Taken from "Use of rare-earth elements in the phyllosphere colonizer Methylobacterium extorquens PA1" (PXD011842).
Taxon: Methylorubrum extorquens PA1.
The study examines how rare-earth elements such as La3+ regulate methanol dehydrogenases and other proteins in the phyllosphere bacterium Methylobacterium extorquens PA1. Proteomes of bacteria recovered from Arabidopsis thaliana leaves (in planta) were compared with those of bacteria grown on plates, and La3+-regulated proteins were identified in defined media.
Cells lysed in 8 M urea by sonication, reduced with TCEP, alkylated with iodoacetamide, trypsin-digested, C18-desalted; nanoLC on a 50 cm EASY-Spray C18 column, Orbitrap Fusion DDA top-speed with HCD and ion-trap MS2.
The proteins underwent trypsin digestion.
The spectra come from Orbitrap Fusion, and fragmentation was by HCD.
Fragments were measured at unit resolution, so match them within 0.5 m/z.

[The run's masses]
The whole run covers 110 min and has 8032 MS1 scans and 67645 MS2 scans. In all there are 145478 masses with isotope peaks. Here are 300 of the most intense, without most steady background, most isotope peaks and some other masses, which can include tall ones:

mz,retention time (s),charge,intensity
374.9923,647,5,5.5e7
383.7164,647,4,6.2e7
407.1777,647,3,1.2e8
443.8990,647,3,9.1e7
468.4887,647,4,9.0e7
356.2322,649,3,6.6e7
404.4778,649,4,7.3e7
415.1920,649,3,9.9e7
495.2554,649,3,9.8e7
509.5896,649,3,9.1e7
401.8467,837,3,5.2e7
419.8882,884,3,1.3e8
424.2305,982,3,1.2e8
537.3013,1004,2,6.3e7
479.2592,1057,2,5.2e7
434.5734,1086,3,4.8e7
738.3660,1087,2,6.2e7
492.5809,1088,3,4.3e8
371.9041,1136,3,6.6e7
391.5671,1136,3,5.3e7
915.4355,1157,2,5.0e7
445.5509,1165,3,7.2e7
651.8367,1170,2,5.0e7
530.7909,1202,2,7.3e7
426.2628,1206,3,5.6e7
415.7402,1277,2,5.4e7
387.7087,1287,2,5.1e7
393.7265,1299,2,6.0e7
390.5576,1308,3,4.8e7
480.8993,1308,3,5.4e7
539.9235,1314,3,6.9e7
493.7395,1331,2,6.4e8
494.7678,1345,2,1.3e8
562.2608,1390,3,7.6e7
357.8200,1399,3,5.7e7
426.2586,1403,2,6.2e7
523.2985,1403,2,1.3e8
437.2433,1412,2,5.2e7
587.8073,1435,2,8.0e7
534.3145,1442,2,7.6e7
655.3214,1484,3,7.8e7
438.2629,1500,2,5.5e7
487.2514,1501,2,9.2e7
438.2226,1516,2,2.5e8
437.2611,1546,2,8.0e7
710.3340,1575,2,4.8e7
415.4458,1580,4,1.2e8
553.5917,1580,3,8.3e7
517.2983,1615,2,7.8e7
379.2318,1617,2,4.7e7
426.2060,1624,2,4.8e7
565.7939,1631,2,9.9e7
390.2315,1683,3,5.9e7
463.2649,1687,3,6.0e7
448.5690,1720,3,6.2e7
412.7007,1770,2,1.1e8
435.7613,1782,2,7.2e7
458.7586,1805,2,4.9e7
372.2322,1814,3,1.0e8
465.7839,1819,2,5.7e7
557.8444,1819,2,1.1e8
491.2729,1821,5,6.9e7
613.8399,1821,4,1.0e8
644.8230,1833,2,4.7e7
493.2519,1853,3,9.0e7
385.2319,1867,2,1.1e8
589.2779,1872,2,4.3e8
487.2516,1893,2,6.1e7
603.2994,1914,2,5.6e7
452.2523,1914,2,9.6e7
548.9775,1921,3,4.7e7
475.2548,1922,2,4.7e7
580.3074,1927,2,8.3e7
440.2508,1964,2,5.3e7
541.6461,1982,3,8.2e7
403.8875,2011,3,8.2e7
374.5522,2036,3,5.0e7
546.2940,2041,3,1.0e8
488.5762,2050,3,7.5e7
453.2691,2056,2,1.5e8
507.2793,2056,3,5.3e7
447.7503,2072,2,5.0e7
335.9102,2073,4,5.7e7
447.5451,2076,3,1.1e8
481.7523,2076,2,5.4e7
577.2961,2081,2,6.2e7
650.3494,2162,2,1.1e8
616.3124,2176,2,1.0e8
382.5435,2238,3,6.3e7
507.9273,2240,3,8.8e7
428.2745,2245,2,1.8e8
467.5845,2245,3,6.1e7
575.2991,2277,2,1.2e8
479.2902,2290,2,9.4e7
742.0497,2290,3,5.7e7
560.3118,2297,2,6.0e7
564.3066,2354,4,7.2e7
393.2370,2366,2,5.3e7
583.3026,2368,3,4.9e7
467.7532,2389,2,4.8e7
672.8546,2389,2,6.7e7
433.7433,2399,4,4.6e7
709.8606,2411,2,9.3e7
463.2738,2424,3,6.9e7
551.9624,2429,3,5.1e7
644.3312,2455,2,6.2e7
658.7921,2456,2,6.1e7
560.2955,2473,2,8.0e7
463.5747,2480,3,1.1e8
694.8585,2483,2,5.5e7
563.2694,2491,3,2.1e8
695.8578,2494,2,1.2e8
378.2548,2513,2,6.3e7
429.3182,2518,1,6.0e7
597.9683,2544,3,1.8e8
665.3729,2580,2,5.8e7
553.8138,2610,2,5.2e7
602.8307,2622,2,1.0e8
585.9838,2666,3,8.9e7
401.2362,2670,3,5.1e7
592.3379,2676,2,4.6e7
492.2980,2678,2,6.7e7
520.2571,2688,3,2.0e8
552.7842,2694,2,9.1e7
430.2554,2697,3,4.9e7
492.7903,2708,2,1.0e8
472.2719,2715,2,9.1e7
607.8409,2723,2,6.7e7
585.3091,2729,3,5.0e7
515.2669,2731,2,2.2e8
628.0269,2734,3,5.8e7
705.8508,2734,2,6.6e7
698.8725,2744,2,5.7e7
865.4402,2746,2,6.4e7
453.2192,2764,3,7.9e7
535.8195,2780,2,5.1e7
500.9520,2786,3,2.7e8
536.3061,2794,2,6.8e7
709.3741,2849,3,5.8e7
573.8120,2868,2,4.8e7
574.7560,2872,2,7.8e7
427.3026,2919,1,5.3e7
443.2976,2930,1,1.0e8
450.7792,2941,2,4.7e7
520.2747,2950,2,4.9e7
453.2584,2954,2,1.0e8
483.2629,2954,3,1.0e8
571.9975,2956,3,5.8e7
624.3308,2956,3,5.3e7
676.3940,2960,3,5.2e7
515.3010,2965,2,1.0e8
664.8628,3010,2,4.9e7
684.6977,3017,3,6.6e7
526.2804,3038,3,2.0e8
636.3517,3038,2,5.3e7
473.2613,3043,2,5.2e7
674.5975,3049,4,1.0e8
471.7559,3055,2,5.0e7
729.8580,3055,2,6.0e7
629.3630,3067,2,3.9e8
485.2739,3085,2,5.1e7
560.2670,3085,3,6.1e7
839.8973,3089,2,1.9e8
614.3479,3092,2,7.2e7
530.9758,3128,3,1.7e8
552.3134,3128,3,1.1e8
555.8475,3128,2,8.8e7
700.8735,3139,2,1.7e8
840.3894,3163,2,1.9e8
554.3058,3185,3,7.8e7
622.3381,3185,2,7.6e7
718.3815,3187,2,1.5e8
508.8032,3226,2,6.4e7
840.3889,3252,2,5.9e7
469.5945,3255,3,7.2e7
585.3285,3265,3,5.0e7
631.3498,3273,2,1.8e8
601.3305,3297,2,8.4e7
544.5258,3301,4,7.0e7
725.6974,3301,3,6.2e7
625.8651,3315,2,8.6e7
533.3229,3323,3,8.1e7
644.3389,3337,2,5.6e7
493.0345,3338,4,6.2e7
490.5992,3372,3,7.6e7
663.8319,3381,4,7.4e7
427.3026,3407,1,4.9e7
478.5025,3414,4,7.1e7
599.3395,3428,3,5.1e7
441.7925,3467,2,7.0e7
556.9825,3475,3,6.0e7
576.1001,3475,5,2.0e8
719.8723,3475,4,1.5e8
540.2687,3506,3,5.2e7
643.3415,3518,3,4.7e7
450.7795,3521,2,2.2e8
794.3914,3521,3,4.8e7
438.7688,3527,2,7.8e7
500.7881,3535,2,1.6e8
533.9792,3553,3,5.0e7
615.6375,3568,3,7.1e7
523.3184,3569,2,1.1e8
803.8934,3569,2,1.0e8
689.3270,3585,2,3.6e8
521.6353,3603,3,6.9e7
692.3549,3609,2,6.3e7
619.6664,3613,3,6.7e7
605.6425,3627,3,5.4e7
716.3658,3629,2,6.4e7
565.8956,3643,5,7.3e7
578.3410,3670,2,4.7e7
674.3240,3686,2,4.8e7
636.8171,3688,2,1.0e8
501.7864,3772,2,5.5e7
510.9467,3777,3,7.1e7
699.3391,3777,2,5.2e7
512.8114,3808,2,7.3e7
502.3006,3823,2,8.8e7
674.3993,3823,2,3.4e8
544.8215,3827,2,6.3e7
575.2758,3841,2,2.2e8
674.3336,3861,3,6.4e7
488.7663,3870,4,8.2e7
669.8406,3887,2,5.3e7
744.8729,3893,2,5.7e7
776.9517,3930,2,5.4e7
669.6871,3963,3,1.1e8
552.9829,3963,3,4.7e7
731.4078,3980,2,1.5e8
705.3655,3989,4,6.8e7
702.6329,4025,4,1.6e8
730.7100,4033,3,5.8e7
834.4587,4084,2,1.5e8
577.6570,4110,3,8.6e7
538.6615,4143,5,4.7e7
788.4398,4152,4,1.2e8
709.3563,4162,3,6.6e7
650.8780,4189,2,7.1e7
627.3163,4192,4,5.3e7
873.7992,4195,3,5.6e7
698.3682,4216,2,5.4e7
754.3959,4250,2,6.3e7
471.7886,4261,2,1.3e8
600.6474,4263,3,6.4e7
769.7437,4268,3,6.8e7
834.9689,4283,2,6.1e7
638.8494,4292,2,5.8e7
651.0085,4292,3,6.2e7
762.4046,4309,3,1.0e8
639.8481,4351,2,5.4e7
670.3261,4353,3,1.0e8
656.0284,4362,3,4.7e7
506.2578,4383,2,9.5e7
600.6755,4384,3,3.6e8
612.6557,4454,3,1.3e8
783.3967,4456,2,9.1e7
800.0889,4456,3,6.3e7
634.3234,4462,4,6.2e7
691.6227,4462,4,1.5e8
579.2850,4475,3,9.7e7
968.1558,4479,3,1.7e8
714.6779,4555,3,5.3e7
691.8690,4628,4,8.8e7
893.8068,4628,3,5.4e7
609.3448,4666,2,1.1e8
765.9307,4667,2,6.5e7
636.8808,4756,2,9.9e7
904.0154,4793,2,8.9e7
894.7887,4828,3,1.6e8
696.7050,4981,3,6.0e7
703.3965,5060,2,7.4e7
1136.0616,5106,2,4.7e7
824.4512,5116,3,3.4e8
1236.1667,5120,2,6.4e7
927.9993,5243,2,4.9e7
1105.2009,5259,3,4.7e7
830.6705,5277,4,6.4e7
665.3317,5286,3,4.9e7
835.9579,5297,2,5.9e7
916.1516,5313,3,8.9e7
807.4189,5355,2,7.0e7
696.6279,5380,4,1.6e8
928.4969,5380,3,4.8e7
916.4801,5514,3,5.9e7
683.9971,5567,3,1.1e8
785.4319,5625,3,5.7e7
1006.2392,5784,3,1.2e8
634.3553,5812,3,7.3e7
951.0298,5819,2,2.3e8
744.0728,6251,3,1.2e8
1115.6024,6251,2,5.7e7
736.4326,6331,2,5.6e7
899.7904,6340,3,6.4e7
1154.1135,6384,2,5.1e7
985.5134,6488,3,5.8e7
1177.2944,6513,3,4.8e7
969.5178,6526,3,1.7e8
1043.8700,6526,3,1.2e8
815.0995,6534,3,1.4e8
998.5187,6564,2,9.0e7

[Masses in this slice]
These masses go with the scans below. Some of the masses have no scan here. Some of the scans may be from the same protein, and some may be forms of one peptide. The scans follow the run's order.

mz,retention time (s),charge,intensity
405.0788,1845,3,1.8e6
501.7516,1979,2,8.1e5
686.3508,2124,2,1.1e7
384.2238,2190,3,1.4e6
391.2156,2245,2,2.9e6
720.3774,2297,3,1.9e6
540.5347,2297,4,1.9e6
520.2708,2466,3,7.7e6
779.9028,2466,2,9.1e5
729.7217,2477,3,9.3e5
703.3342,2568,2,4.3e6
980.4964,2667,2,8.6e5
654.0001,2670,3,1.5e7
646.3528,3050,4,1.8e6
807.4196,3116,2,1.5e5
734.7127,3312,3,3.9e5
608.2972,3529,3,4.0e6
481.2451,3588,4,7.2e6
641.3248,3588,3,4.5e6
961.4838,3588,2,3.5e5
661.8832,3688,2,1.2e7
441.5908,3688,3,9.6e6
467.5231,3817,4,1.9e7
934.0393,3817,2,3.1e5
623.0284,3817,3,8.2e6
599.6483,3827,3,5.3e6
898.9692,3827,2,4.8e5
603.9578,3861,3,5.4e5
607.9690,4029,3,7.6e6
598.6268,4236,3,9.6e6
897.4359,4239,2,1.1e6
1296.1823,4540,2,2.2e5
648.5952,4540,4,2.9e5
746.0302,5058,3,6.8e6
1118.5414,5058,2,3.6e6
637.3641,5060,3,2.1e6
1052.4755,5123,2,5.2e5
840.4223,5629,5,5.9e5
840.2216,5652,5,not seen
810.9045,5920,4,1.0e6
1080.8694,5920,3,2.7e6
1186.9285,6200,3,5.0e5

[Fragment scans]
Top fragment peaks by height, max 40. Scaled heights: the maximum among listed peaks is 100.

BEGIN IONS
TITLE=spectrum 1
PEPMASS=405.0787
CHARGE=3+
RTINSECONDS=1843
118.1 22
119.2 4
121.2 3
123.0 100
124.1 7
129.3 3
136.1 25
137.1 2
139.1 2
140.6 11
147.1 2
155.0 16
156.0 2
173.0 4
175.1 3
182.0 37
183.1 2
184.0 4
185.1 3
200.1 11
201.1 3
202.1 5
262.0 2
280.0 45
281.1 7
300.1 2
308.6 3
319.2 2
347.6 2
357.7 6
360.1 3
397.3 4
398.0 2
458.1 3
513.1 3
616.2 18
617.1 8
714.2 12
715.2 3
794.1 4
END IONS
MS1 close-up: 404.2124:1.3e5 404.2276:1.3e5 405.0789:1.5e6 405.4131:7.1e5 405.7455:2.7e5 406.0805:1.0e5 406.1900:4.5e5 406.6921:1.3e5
Peptide: unidentified

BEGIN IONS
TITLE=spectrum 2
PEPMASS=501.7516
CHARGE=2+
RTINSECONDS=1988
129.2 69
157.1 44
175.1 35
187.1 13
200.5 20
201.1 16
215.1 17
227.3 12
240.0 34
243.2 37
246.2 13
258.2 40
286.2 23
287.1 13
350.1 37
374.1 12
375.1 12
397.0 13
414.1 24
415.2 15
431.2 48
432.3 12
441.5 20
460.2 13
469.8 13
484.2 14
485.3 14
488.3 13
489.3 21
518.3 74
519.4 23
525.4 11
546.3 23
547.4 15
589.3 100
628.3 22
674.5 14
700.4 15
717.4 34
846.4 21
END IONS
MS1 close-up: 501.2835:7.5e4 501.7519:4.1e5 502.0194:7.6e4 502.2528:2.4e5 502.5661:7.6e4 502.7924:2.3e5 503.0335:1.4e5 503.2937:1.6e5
Peptide: [+43.0058]-LEQASGQAR - 90%
Peak annotations:
129.2 a1
157.1 b1
175.1 y1
246.2 y2
258.2 a2
286.2 b2
374.1 y3
414.1 b3
431.2 y4
432.3 y4 isotope
518.3 y5
519.4 y5 isotope
589.3 y6
717.4 y7
846.4 y8

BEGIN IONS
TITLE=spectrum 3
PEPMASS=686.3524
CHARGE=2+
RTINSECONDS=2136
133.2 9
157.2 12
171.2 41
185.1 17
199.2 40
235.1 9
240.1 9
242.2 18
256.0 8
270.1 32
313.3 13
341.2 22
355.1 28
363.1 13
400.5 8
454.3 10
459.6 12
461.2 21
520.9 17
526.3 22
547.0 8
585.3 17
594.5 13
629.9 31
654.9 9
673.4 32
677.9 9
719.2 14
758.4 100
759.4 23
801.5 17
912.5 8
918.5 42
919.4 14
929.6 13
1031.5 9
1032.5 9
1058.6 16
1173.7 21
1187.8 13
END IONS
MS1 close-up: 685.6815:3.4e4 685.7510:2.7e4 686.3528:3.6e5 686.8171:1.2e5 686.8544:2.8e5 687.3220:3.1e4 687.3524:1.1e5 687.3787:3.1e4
Peptide: VVAALC[+57.0215]PAEGEQK - 99%
Peak annotations:
171.2 a2
199.2 b2
242.2 a3
270.1 b3
313.3 a4
341.2 b4
454.3 b5
459.6 y8++
461.2 y4
758.4 y7
759.4 y7 isotope
918.5 y8
919.4 y8 isotope
1031.5 y9
1173.7 y11

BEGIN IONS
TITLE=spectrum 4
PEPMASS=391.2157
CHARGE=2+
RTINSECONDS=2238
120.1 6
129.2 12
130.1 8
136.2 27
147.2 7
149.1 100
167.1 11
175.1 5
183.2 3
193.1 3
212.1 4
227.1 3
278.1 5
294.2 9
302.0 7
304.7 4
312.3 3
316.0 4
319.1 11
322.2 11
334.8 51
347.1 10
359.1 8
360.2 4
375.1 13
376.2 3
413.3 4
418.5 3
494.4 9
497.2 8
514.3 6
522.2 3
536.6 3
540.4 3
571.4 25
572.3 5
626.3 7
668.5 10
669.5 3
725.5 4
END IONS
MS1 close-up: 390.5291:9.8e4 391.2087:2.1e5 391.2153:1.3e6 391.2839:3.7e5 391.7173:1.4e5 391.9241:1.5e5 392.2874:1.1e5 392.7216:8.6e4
Peptide: IPGGYFK - 90%
Peak annotations:
120.1 Imm-F
129.2 y1-H2O
136.2 Imm-Y
147.2 y1
183.2 a2
193.1 b2-H2O
294.2 y2
334.8 y6++
497.2 y4-NH3
514.3 y4
571.4 y5
572.3 y5 isotope
668.5 y6
669.5 y6 isotope

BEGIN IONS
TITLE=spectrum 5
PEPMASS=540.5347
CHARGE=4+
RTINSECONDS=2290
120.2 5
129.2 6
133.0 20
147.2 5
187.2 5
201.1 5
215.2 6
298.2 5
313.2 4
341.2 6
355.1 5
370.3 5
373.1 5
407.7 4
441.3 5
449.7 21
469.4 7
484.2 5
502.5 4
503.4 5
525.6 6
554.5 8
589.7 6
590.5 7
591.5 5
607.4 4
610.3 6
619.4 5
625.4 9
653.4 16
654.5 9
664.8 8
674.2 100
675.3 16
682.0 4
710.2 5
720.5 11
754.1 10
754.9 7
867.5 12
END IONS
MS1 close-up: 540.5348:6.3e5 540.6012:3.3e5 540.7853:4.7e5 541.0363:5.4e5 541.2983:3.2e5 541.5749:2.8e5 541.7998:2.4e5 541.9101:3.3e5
Peptide: AKVVAALC[+57.0215]PAEGEQKFSPEK - 99%
Peak annotations:
120.2 Imm-F
129.2 y1-H2O
147.2 y1
187.2 y3++
373.1 y3
449.7 y12+++
469.4 b5
607.4 y5
625.4 y11++
653.4 b7
654.5 b7 isotope
664.8 y12-H2O++
674.2 y12++
754.1 y13++

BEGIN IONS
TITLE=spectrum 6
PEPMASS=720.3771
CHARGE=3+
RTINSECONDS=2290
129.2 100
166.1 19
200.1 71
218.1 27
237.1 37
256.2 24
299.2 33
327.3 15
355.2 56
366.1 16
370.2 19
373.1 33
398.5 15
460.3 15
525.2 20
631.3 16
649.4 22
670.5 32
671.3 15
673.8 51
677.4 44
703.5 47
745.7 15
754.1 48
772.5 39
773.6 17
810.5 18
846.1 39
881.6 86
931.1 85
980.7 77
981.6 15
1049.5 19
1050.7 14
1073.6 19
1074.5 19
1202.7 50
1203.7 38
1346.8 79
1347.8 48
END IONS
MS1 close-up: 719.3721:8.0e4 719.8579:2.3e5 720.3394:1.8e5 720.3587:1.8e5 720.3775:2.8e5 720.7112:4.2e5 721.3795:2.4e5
The same neutral mass as scan 5, in a different charge state and at about the same time. The peaks in common include that scan's y3, y12++ and y13++.
Peptide: AKVVAALC[+57.0215]PAEGEQKFSPEK - 99%
Peak annotations:
129.2 y1-H2O
200.1 b2
299.2 b3
327.3 b7++
370.2 a4
373.1 y3
398.5 b4 or b8-H2O++
460.3 y4
525.2 y9++
673.8 y12++
754.1 y13++
810.5 y14++
846.1 y15++
881.6 y16++
931.1 y17++
980.7 y18++
1049.5 y9
1346.8 y12
1347.8 y12 isotope

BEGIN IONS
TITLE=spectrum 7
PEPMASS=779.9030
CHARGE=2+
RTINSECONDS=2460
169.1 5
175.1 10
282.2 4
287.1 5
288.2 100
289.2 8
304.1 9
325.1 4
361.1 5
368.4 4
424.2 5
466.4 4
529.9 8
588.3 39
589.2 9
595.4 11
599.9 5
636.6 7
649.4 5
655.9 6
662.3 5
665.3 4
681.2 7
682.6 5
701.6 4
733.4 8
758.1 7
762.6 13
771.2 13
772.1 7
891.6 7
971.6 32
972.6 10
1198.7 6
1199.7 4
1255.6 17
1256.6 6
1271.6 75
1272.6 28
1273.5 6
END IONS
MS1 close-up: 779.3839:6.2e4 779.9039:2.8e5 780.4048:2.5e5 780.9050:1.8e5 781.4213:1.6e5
Peptide: FRGPPISTDGQDLR - 90%
Peak annotations:
175.1 y1
287.1 b2-NH3
288.2 y2
304.1 b2
361.1 b3
588.3 y5
589.2 y5 isotope
599.9 y11++
771.2 prec-H2O++
971.6 b9
972.6 b9 isotope
1198.7 y11
1199.7 y11 isotope
1255.6 y12
1256.6 y12 isotope
1271.6 b12
1272.6 b12 isotope

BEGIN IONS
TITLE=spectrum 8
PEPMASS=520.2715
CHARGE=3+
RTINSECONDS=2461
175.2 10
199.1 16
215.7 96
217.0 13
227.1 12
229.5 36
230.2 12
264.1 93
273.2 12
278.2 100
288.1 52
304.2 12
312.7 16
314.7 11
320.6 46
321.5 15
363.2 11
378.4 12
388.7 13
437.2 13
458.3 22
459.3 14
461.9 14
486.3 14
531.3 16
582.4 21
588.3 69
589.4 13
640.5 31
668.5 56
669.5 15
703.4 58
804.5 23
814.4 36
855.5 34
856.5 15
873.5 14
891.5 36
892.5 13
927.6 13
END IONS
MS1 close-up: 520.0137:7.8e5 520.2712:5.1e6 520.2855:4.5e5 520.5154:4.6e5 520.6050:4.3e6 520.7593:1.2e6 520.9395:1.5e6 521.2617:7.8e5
Same neutral mass as scan 7, at another charge and at about the same time. Recurring here: scan 7's b2, y1, y2 and y5.
Peptide: FRGPPISTDGQDLR - 99%
Peak annotations:
175.2 y1
278.2 b5++
288.1 y2
304.2 b2
378.4 b7++
437.2 y8-H2O++
458.3 b4
486.3 b9++
531.3 y4
588.3 y5
589.4 y5 isotope
668.5 b6
669.5 b6 isotope
703.4 y6
804.5 y7
891.5 y8
892.5 y8 isotope

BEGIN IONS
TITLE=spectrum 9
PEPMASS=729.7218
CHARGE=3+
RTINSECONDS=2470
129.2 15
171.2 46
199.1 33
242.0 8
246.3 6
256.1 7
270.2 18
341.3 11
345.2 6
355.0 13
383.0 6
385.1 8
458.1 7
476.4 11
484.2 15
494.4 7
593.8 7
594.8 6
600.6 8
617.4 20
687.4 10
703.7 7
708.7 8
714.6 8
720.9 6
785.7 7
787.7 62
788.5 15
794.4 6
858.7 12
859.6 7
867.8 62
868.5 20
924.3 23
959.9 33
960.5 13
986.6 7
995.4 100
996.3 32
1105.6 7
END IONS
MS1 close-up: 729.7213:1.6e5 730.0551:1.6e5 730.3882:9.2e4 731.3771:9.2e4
Relative to scan 3, this peptide measures about 815.45 Da heavier. Recurring here: scan 3's b2, b3 and b4. Shifted by that mass, divided by the ion's charge: that scan's y8++ to 867.8 (y15++ here).
Peptide: VVAALC[+57.0215]PAEGEQKFSPEKVK - 90%
Peak annotations:
129.2 y1-H2O
171.2 a2
199.1 b2
246.3 y2
270.2 b3
341.3 b4
600.6 y5
687.4 y6
703.7 y12++
787.7 y14++
794.4 b15++
858.7 y15-H2O++
867.8 y15++
924.3 y16++
959.9 y17++
995.4 y18++

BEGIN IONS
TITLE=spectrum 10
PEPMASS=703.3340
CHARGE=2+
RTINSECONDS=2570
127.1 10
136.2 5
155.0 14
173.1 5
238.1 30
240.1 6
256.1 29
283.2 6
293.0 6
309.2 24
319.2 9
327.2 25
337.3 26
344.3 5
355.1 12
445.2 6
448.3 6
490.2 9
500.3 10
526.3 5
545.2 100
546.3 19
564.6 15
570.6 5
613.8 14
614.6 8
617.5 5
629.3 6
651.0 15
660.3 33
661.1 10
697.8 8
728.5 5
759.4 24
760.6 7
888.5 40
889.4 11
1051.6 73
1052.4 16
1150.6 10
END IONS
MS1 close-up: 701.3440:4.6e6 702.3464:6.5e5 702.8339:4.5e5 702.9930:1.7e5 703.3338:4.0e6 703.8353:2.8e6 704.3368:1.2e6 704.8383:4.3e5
Peptide: GPTVYEVDPESGR - 99%
Peak annotations:
127.1 a2
136.2 Imm-Y
155.0 b2
238.1 b3-H2O
256.1 b3
319.2 y3
327.2 a4
337.3 b4-H2O
355.1 b4
448.3 y4
500.3 b5-H2O
526.3 y9++
545.2 y5
546.3 y5 isotope
617.5 y11-H2O++
629.3 b6-H2O
660.3 y6
728.5 b7-H2O
759.4 y7
760.6 y7 isotope
888.5 y8
889.4 y8 isotope
1051.6 y9
1052.4 y9 isotope
1150.6 y10

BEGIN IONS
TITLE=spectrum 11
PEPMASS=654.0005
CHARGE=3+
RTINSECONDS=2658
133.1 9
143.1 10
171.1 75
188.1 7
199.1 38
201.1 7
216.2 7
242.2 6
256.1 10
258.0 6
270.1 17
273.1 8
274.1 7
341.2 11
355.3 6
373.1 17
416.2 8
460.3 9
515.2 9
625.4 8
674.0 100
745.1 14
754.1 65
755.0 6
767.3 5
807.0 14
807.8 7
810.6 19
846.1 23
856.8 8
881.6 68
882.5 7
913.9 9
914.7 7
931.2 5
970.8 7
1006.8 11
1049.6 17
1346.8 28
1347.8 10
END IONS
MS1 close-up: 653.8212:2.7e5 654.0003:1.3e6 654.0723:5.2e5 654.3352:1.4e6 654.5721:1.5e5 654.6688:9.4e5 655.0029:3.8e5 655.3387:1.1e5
Relative to scan 6, this peptide measures about 199.13 Da lighter. Shared peaks include scan 6's y9, y12, y12++, y13++, y14++, y15++, y16++ and y17++.
Peptide: VVAALC[+57.0215]PAEGEQKFSPEK - 99%
Peak annotations:
171.1 a2
199.1 b2
242.2 a3
258.0 y2-H2O
270.1 b3
341.2 b4
355.3 y3-H2O
373.1 y3
460.3 y4
625.4 y11++
674.0 y12++
745.1 y13-H2O++
754.1 y13++
810.6 y14++
846.1 y15++
881.6 y16++
931.2 y17++
1049.6 y9
1346.8 y12
1347.8 y12 isotope

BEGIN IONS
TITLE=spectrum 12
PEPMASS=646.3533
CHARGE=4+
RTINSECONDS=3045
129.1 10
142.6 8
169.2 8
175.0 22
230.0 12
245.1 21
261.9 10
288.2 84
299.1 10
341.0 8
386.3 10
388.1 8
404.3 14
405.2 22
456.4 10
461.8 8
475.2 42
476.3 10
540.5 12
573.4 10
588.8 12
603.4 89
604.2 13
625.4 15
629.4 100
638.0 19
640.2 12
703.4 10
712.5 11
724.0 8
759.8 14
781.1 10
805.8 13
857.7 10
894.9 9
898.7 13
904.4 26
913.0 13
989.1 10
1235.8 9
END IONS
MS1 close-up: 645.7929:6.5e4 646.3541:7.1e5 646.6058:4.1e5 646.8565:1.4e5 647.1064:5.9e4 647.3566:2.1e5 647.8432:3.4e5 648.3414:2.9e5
Peptide: LMVTKPIDGKPATAAN[+0.9840]GGTIGIAAASR - 75% / something else - 25%
Peak annotations:
175.0 y1
245.1 b2
261.9 y2
404.3 y4
475.2 y5
476.3 y5 isotope
573.4 b5
603.4 b19-H2O+++ or b19-NH3+++
703.4 b14-H2O++ or b22+++
712.5 b14++
913.0 b19++
989.1 b21-H2O++

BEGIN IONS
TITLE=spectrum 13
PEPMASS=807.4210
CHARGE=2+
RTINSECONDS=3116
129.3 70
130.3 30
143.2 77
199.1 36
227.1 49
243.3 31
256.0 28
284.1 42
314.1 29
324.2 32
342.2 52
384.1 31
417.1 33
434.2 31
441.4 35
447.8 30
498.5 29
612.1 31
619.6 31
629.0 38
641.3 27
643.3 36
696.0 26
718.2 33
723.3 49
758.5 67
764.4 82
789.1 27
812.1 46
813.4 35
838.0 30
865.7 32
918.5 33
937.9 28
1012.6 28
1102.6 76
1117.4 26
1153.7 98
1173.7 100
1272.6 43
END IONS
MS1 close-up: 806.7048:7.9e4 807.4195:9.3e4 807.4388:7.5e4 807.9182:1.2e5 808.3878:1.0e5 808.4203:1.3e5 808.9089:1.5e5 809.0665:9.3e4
Peptide: AK[+43.0058]VVAALC[+57.0215]PAEGEQK - 45% / [+43.0058]-AKVVAALC[+57.0215]PAEGEQK - 40% / something else - 15%
Peak annotations for the first candidate:
243.3 b2
324.2 b3-H2O
342.2 b3
441.4 b4
758.5 y7
918.5 y8
1102.6 y10
1153.7 b11
1173.7 y11
1272.6 y12

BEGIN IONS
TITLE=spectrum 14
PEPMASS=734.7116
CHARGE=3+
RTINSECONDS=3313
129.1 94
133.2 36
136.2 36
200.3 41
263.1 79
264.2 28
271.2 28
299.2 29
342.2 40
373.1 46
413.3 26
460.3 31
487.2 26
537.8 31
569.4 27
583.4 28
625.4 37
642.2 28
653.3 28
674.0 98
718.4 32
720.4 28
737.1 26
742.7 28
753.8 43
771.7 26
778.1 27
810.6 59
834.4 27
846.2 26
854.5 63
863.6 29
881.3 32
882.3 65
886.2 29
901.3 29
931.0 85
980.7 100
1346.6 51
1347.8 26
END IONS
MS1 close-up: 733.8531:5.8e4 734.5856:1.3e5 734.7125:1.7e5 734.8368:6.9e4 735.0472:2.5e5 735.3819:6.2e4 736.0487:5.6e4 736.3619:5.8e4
Compared with scan 5, the neutral mass is about 43.00 Da heavier. Shared peaks include that scan's y3, y11++, y12++ and y13++.
Peptide: AK[+43.0058]VVAALC[+57.0215]PAEGEQKFSPEK - 70% / something else - 30%
Peak annotations:
129.1 y1-H2O
342.2 b3
373.1 y3
413.3 a4
460.3 y4
583.4 b6
625.4 y11++
674.0 y12++
753.8 y13++
810.6 y14++
846.2 y15++
863.6 b16-NH3++ or y7
881.3 y16++
931.0 y17++
980.7 y18++
1346.6 y12
1347.8 y12 isotope

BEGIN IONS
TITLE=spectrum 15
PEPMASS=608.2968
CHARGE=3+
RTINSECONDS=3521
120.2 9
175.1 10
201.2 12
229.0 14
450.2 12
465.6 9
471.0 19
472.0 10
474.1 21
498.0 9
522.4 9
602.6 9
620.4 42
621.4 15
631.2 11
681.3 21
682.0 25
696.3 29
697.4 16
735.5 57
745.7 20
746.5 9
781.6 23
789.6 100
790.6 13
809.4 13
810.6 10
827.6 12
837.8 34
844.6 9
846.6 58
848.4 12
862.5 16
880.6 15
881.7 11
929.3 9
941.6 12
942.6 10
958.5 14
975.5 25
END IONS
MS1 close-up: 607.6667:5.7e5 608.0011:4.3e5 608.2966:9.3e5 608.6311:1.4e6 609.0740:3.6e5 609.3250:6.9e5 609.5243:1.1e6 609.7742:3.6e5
Peptide: MNSEERDIIN[+0.9840]GIFQR - 98%
Peak annotations:
120.2 Imm-F
175.1 y1
229.0 b2-NH3
450.2 y3
498.0 y12+++
620.4 y5
621.4 y5 isotope
631.2 b11++
681.3 y11++
735.5 y6
789.6 y13++
846.6 y14++
848.4 y7
862.5 b7
975.5 b8

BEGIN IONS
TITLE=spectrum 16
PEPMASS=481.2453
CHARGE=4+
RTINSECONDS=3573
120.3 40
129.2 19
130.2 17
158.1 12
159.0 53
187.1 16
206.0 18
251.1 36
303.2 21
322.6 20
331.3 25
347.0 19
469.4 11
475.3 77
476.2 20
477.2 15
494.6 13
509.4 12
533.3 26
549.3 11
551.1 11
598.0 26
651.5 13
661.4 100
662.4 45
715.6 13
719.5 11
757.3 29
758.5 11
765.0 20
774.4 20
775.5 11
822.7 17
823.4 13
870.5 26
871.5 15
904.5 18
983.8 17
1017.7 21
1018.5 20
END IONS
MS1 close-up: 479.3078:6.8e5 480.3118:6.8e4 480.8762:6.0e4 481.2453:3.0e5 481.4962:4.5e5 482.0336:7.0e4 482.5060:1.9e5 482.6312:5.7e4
Peptide: MFDVQREELIWGDRK - 99%
Peak annotations:
120.3 Imm-F
159.0 Imm-W
251.1 a2
303.2 y2
331.3 y5++
475.3 y4
476.2 y4 isotope
598.0 y14+++
651.5 y10++
661.4 y5
662.4 y5 isotope
715.6 y11++ or b11-H2O++
757.3 y6-NH3
758.5 y6-NH3 isotope
765.0 y12++
774.4 y6
775.5 y6 isotope
822.7 y13++
870.5 y7-NH3
871.5 y7-NH3 isotope

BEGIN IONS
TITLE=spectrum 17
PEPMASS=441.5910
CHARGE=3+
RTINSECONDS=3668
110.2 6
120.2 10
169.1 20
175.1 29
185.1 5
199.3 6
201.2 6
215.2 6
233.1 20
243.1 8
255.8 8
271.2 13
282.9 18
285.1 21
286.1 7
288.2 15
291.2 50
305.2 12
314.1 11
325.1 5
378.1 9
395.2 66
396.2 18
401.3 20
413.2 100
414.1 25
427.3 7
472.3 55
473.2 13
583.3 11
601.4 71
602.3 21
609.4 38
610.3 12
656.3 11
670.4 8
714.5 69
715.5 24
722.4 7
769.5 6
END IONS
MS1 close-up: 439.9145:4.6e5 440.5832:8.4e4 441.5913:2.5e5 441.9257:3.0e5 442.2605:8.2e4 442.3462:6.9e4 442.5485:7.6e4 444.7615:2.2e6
Peptide: HFQPVIEAIIR - 99%
Peak annotations:
120.2 Imm-F
175.1 y1
201.2 y3++
255.8 b4++
271.2 y2-NH3
285.1 b2
288.2 y2
305.2 b5++
395.2 b3-H2O
401.3 y3
413.2 b3
414.1 b3 isotope
472.3 y4
473.2 y4 isotope
583.3 y5-H2O
601.4 y5
602.3 y5 isotope
609.4 b5
610.3 b5 isotope
714.5 y6
715.5 y6 isotope
722.4 b6

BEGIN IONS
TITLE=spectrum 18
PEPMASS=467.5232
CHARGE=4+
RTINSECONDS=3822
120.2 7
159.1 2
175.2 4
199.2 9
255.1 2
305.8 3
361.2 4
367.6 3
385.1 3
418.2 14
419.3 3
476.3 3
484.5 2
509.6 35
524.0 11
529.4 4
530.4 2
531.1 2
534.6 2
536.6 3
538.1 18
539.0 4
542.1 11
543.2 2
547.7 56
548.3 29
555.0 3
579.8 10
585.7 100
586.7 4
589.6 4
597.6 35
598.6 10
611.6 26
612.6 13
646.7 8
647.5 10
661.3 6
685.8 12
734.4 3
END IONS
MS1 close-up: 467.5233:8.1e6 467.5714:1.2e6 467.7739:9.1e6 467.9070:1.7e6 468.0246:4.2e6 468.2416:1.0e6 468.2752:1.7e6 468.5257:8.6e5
Peptide: LIDRPIRPLFVEGWR - 99%
Peak annotations:
120.2 Imm-F
159.1 Imm-W
175.2 y1
199.2 a2
361.2 y2
418.2 y3
419.3 y3 isotope
509.6 y12+++
538.1 b9++
547.7 y13+++
585.7 y14+++
611.6 b10++
685.8 y11++

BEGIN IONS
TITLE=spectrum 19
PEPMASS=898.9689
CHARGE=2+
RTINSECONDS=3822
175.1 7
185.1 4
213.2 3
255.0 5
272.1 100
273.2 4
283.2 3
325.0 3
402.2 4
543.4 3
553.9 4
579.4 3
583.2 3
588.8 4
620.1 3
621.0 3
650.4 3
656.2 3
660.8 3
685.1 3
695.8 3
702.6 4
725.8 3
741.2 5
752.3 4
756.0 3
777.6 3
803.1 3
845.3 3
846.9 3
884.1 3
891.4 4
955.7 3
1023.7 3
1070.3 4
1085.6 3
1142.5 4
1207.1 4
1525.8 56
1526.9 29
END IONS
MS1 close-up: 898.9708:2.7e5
Peptide: SAEPLNLFGVPERDPR - 90%
Peak annotations:
175.1 y1
272.1 y2
543.4 y4
650.4 y11++
752.3 y6-NH3
1525.8 b14
1526.9 b14 isotope

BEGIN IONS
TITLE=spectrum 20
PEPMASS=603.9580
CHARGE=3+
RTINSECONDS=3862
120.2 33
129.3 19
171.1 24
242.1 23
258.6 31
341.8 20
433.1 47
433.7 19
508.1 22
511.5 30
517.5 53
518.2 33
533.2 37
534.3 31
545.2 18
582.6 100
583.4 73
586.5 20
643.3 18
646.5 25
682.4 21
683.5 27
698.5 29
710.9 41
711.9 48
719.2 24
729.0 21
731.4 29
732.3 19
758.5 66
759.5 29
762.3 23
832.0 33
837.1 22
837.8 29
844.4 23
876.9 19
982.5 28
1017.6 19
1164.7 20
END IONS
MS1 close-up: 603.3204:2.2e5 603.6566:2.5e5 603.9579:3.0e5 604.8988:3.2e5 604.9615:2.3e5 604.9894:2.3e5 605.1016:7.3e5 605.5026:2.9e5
Peptide: M[+15.9949]FDVQREELIWGDR - 99%
Peak annotations:
120.2 Imm-F
517.5 b8-H2O++
533.2 y4
582.6 b9++
646.5 y5
758.5 y12++
832.0 y13++
1017.6 y8
1164.7 b9

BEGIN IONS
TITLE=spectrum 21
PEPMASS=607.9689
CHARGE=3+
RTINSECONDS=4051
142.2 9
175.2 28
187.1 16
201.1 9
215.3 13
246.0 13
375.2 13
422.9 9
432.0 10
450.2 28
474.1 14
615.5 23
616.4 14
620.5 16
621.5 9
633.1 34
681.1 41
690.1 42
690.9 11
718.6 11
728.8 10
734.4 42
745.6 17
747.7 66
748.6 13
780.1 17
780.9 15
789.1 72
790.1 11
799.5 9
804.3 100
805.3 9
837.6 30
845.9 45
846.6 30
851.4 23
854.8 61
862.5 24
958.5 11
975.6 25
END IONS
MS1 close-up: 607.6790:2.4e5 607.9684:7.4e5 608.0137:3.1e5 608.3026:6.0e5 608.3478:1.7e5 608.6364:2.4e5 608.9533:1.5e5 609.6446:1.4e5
Relative to scan 15, this peptide measures about 0.98 Da lighter. The peaks in common include that scan's b7, b8, y1, y3, y5 and y11++.
Peptide: MNSEERDIINGIFQR - 99%
Peak annotations:
175.2 y1
246.0 b2
422.9 b7-H2O++
432.0 b7++
450.2 y3
620.5 y5
681.1 y11++
734.4 y6
745.6 y12++
780.1 y13-H2O++
789.1 y13++
845.9 y14++
862.5 b7
975.6 b8

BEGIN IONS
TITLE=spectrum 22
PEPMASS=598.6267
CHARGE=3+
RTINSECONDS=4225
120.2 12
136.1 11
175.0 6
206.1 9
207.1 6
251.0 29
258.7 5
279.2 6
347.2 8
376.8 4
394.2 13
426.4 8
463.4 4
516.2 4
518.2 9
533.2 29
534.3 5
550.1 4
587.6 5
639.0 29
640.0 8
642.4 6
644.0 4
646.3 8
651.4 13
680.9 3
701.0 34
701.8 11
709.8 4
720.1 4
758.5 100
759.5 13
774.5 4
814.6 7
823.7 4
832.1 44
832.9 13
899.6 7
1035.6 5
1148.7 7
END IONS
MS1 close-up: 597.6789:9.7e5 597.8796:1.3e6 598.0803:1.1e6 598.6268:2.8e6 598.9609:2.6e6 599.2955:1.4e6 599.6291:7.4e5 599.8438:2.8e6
Compared with scan 20, the neutral mass is about 15.99 Da lighter. Recurring here: that scan's y4, y5, y12++ and y13++. Moved by the same mass: scan 20's b9 to 1148.7.
Peptide: MFDVQREELIWGDR - 99%
Peak annotations:
120.2 Imm-F
175.0 y1
251.0 a2
279.2 b2
347.2 y3
394.2 b3
516.2 y4-NH3
518.2 b8++
533.2 y4
534.3 y4 isotope
642.4 y10-H2O++
646.3 y5
651.4 y10++
701.0 y11++
758.5 y12++
759.5 y6
832.1 y13++
1035.6 b8
1148.7 b9

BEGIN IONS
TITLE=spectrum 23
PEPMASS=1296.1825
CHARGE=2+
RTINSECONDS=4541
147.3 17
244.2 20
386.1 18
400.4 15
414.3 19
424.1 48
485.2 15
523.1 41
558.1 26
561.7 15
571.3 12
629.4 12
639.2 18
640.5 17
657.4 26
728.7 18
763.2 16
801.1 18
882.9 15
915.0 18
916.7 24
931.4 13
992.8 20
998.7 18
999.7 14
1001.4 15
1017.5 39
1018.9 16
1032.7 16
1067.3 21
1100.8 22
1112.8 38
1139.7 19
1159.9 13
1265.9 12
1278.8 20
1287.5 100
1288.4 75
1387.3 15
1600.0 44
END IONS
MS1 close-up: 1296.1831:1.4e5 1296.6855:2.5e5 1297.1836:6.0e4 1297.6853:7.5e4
Peptide: QADGSVVATYGETTVLATVVAGKEPK - 90%
Peak annotations:
147.3 y1
244.2 y2
629.4 y6
640.5 b7-NH3
657.4 b7
728.7 y7 or b8
763.2 y15-H2O++
992.8 b10
1017.5 y20++
1032.7 b11-NH3
1067.3 y21++
1112.8 y11
1287.5 prec-H2O++
1600.0 y16

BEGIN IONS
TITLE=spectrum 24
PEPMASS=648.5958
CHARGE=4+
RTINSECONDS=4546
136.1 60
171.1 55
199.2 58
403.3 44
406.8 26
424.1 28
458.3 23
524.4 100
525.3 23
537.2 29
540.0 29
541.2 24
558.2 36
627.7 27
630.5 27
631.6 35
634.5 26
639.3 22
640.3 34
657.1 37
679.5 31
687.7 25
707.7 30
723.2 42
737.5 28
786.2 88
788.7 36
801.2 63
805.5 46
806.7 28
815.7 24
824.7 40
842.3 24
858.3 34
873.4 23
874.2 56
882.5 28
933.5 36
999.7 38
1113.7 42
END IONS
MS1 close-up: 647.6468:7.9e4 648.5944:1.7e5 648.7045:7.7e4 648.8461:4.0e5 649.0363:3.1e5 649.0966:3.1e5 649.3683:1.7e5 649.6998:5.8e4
Peptide: QADGSVVATYGETTVLATVVAGKEPK - 60% / something else - 40%
Peak annotations:
136.1 Imm-Y
558.2 y5 or b6
639.3 b7-H2O
640.3 b13++
657.1 y13++
707.7 y14++
999.7 y10

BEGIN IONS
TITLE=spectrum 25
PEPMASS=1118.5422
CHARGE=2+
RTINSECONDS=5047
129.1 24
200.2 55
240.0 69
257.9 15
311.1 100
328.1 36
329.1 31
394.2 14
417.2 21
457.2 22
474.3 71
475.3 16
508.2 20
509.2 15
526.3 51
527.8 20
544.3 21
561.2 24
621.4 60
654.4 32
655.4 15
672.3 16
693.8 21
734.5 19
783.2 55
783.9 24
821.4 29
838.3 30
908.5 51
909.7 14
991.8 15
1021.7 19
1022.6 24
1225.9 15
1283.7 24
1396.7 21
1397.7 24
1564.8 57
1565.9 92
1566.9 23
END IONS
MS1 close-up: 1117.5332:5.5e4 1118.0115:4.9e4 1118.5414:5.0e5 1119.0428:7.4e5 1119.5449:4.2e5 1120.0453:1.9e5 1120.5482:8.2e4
Peptide: EQAQSQPAGGGGFLSSIFGGGQR - 99%
Peak annotations:
240.0 b2-H2O
311.1 b3-H2O
417.2 y4
457.2 b4
474.3 y5
475.3 y5 isotope
526.3 b5-H2O
544.3 b5
621.4 y6
654.4 b6-H2O
672.3 b6
734.5 y7 or y16++
783.2 y17++
821.4 y8
908.5 y9
909.7 y9 isotope
1021.7 y10
1396.7 y15
1397.7 b15-H2O
1564.8 y17

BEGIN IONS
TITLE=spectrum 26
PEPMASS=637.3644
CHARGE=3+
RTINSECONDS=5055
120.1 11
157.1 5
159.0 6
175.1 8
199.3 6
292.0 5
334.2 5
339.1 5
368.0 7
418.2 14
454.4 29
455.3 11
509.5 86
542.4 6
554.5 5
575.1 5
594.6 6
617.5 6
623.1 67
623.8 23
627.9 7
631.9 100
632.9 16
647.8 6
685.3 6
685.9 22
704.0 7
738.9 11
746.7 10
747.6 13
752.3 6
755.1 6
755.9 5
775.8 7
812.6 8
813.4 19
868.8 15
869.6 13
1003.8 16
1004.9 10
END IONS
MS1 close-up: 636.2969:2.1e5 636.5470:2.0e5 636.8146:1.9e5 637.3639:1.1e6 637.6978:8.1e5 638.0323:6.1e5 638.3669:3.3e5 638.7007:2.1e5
Against scan 18, the neutral mass is about 43.01 Da heavier. The peaks in common include scan 18's y1, y3 and y12+++.
Peptide: [+43.0058]-LIDRPIRPLFVEGWR - 75% / something else - 25%
Peak annotations:
120.1 Imm-F
175.1 y1
418.2 y3
509.5 y12+++
623.8 b10-H2O++
775.8 b13++
868.8 b14++ or y14-H2O++
1003.8 y8
1004.9 y8 isotope

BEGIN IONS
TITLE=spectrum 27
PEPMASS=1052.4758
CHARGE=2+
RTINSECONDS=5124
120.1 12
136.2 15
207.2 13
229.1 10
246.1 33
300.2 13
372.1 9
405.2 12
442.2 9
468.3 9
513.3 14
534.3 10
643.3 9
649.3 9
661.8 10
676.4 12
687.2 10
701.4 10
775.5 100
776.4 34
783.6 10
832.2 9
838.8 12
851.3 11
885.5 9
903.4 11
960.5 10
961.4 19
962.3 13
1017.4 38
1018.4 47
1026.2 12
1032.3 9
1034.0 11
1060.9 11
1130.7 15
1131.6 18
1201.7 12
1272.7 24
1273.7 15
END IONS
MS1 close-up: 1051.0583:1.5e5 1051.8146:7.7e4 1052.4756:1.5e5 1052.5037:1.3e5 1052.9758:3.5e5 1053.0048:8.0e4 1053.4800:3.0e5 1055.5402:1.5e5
Peptide: SFYDATFAALGGQPGEMDAR - 90%
Peak annotations:
120.1 Imm-F
136.2 Imm-Y
207.2 a2
246.1 y2
513.3 b4
775.5 y7
776.4 y7 isotope
832.2 b7
885.5 b8-H2O or y8-H2O
903.4 y8 or b8
960.5 y9
1017.4 y10
1130.7 y11
1201.7 y12 or b12
1272.7 y13
1273.7 y13 isotope

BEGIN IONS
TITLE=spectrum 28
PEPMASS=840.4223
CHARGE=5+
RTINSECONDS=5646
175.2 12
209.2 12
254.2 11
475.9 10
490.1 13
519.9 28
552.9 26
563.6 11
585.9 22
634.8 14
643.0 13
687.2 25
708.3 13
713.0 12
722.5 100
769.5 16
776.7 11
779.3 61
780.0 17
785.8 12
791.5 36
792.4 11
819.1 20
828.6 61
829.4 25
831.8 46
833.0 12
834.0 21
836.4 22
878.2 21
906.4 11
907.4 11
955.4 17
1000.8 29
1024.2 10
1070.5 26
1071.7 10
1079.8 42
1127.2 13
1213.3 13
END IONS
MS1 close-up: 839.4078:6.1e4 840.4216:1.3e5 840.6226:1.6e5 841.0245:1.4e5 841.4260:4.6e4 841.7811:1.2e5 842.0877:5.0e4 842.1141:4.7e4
Peptide: AHGSSLFTRGETQALVVATLGTGEDEQFIDALEGTYKER isolated at M+1 - 90%
Peak annotations:
175.2 y1
209.2 b2
722.5 b14++
779.3 b15++
791.5 y21+++
828.6 b16++
834.0 b25+++
878.2 b17++
1070.5 y19-H2O++
1079.8 y19++
1213.3 y22-H2O++

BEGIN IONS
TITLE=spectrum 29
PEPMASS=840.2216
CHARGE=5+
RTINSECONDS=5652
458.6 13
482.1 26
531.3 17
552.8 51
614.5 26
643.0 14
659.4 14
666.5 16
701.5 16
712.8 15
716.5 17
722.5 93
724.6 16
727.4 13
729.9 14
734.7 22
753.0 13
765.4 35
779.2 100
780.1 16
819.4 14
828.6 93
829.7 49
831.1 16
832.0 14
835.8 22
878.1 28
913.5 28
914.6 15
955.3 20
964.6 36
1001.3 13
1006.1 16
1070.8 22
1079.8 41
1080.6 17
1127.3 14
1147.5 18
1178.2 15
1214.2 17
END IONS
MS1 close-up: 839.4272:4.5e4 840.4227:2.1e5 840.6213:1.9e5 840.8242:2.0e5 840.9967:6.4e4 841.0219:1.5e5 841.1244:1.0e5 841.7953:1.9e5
Peptide: AHGSSLFTRGETQALVVATLGTGEDEQFIDALEGTYKER - 90%
Peak annotations:
722.5 b14++
779.2 b15++
828.6 b16++
878.1 b17++
1079.8 y19++

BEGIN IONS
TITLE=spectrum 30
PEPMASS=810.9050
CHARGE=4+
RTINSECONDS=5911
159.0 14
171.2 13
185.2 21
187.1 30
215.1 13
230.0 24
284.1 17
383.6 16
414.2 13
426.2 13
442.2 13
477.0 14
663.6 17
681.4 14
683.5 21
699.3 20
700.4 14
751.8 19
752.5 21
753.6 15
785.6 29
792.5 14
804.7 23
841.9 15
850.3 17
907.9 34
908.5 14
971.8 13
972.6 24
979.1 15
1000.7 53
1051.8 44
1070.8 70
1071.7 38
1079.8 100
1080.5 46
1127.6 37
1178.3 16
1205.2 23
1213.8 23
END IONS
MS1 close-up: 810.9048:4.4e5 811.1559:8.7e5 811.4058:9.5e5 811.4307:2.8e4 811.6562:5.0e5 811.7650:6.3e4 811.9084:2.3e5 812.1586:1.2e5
Peptide: GETQALVVATLGTGEDEQFIDALEGTYKER - 90%
Peak annotations:
159.0 a2
187.1 b2
414.2 y3-H2O
681.4 b7-H2O
699.3 b7
785.6 y13++ or y21-H2O+++
907.9 y15++
971.8 y16++
1000.7 y17++
1079.8 y19++

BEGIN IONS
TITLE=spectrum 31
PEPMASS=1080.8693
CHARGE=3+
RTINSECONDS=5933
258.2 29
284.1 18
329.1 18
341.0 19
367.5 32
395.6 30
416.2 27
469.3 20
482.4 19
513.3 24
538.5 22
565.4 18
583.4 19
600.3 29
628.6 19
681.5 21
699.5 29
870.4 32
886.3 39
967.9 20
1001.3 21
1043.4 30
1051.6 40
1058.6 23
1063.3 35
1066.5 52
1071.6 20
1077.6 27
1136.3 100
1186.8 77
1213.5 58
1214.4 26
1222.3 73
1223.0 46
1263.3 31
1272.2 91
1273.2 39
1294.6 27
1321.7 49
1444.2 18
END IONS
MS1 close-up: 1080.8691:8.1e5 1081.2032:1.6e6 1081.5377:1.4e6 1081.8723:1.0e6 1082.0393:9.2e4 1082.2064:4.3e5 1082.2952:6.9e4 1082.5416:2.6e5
Peptide: GETQALVVATLGTGEDEQFIDALEGTYKER - 90%
Peak annotations:
416.2 b4
600.3 b6
681.5 b7-H2O
699.5 b7
1066.5 y9
1136.3 y20++
1186.8 y21++
1222.3 y22++
1294.6 y11

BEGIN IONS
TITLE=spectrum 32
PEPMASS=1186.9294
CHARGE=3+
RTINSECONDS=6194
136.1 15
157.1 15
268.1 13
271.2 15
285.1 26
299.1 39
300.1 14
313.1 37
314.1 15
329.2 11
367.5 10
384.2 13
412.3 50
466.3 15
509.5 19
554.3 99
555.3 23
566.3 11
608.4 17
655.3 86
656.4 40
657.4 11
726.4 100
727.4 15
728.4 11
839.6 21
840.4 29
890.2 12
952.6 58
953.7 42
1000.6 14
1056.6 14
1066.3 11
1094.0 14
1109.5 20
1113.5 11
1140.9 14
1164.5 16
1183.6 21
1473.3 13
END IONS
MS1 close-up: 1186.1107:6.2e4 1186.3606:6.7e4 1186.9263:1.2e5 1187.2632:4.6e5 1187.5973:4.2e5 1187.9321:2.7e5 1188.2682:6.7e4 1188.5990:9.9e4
Peptide: AIGAVPVPTVMN[+0.9840]GGGFGPTGNDYYGNVLLATPQGPR - 60% / AIGAVPVPTVMNGGGFGPTGN[+0.9840]DYYGNVLLATPQGPR - 15% / AIGAVPVPTVMNGGGFGPTGNDYYGN[+0.9840]VLLATPQGPR - 10% / something else - 15%
Peak annotations for the first candidate:
136.1 Imm-Y
157.1 a2 or y1-H2O
285.1 a4
313.1 b4
329.2 y3
412.3 b5
554.3 y5
555.3 y5 isotope
608.4 b7
655.3 y6
656.4 y6 isotope
726.4 y7
727.4 y7 isotope
839.6 y8
952.6 y9
953.7 y9 isotope

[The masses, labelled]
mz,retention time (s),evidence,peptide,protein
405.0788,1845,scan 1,unknown,-
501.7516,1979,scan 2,[+43.0058]-LEQASGQAR,DUF2076 domain-containing protein (A0AAX3WA10)
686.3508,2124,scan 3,VVAALC[+57.0215]PAEGEQK,pnp
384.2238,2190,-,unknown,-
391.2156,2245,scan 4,IPGGYFK,pnp
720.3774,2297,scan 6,AKVVAALC[+57.0215]PAEGEQKFSPEK,pnp
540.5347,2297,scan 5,AKVVAALC[+57.0215]PAEGEQKFSPEK,pnp
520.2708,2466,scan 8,FRGPPISTDGQDLR,Uncharacterized protein (A0A1S1P5M9)
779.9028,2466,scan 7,FRGPPISTDGQDLR,Uncharacterized protein (A0A1S1P5M9)
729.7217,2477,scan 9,VVAALC[+57.0215]PAEGEQKFSPEKVK,pnp
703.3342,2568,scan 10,GPTVYEVDPESGR,Uncharacterized protein (A0A1S1P5M9)
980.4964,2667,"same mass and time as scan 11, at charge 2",VVAALC[+57.0215]PAEGEQKFSPEK,pnp
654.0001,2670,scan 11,VVAALC[+57.0215]PAEGEQKFSPEK,pnp
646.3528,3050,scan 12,LMVTKPIDGKPATAAN[+0.9840]GGTIGIAAASR (uncertain),"Glyoxalase (A0A1S1P4H5), if the peptide is right"
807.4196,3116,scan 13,AK[+43.0058]VVAALC[+57.0215]PAEGEQK (site uncertain),pnp
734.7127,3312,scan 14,AK[+43.0058]VVAALC[+57.0215]PAEGEQKFSPEK (uncertain),"pnp, if the peptide is right"
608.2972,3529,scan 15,MNSEERDIIN[+0.9840]GIFQR,DUF2076 domain-containing protein (A0AAX3WA10)
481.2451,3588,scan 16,MFDVQREELIWGDRK,pnp
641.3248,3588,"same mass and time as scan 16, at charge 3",MFDVQREELIWGDRK,pnp
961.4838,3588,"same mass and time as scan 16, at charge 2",MFDVQREELIWGDRK,pnp
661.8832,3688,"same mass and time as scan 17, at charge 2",HFQPVIEAIIR,pnp
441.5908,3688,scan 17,HFQPVIEAIIR,pnp
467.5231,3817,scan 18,LIDRPIRPLFVEGWR,pnp
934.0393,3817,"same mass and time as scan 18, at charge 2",LIDRPIRPLFVEGWR,pnp
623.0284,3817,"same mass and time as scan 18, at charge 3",LIDRPIRPLFVEGWR,pnp
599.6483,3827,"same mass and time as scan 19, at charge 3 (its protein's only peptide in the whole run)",SAEPLNLFGVPERDPR,Uncharacterized protein (A0AAX3W9V3) (rests on one peptide)
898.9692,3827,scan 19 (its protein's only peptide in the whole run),SAEPLNLFGVPERDPR,Uncharacterized protein (A0AAX3W9V3) (rests on one peptide)
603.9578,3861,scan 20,M[+15.9949]FDVQREELIWGDR,pnp
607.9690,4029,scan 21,MNSEERDIINGIFQR,DUF2076 domain-containing protein (A0AAX3WA10)
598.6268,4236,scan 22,MFDVQREELIWGDR,pnp
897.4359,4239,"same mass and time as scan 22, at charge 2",MFDVQREELIWGDR,pnp
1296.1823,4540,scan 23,QADGSVVATYGETTVLATVVAGKEPK,pnp
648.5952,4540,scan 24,QADGSVVATYGETTVLATVVAGKEPK (uncertain),"pnp, if the peptide is right"
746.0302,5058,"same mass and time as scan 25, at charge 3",EQAQSQPAGGGGFLSSIFGGGQR,DUF2076 domain-containing protein (A0AAX3WA10)
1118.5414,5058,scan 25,EQAQSQPAGGGGFLSSIFGGGQR,DUF2076 domain-containing protein (A0AAX3WA10)
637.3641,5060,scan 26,[+43.0058]-LIDRPIRPLFVEGWR (uncertain),"pnp, if the peptide is right"
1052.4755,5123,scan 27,SFYDATFAALGGQPGEMDAR,Glyoxalase (A0A1S1P4H5)
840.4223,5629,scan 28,AHGSSLFTRGETQALVVATLGTGEDEQFIDALEGTYKER isolated at M+1,pnp
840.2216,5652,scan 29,AHGSSLFTRGETQALVVATLGTGEDEQFIDALEGTYKER,pnp
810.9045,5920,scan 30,GETQALVVATLGTGEDEQFIDALEGTYKER,pnp
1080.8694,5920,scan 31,GETQALVVATLGTGEDEQFIDALEGTYKER,pnp
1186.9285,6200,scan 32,AIGAVPVPTVMN[+0.9840]GGGFGPTGNDYYGNVLLATPQGPR (site uncertain),Uncharacterized protein (A0A1S1P5M9)

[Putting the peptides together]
- Scans 2, 15, 21 and 25: 3 peptides of DUF2076 domain-containing protein (KEC54_16100, A0AAX3WA10, Methylorubrum extorquens). These scans cover residues 1-24 and 69-91 of its 243 residues.
- Scans 3, 4, 5, 6, 9, 11, 13, 16, 17, 18, 20, 22, 23, 28, 29, 30 and 31: 13 peptides of Polyribonucleotide nucleotidyltransferase (pnp, A9W8P8, Methylorubrum extorquens). These scans cover residues 1-15, 26-51, 73-79, 94-108, 211-221, 274-295 and 338-376 of its 745 residues. Scans 14, 24 and 26 may belong here too.
- Scans 7, 8, 10 and 32: 3 peptides of Uncharacterized protein (BK022_11930, A0A1S1P5M9, Methylorubrum extorquens). These scans cover residues 35-97 of its 115 residues.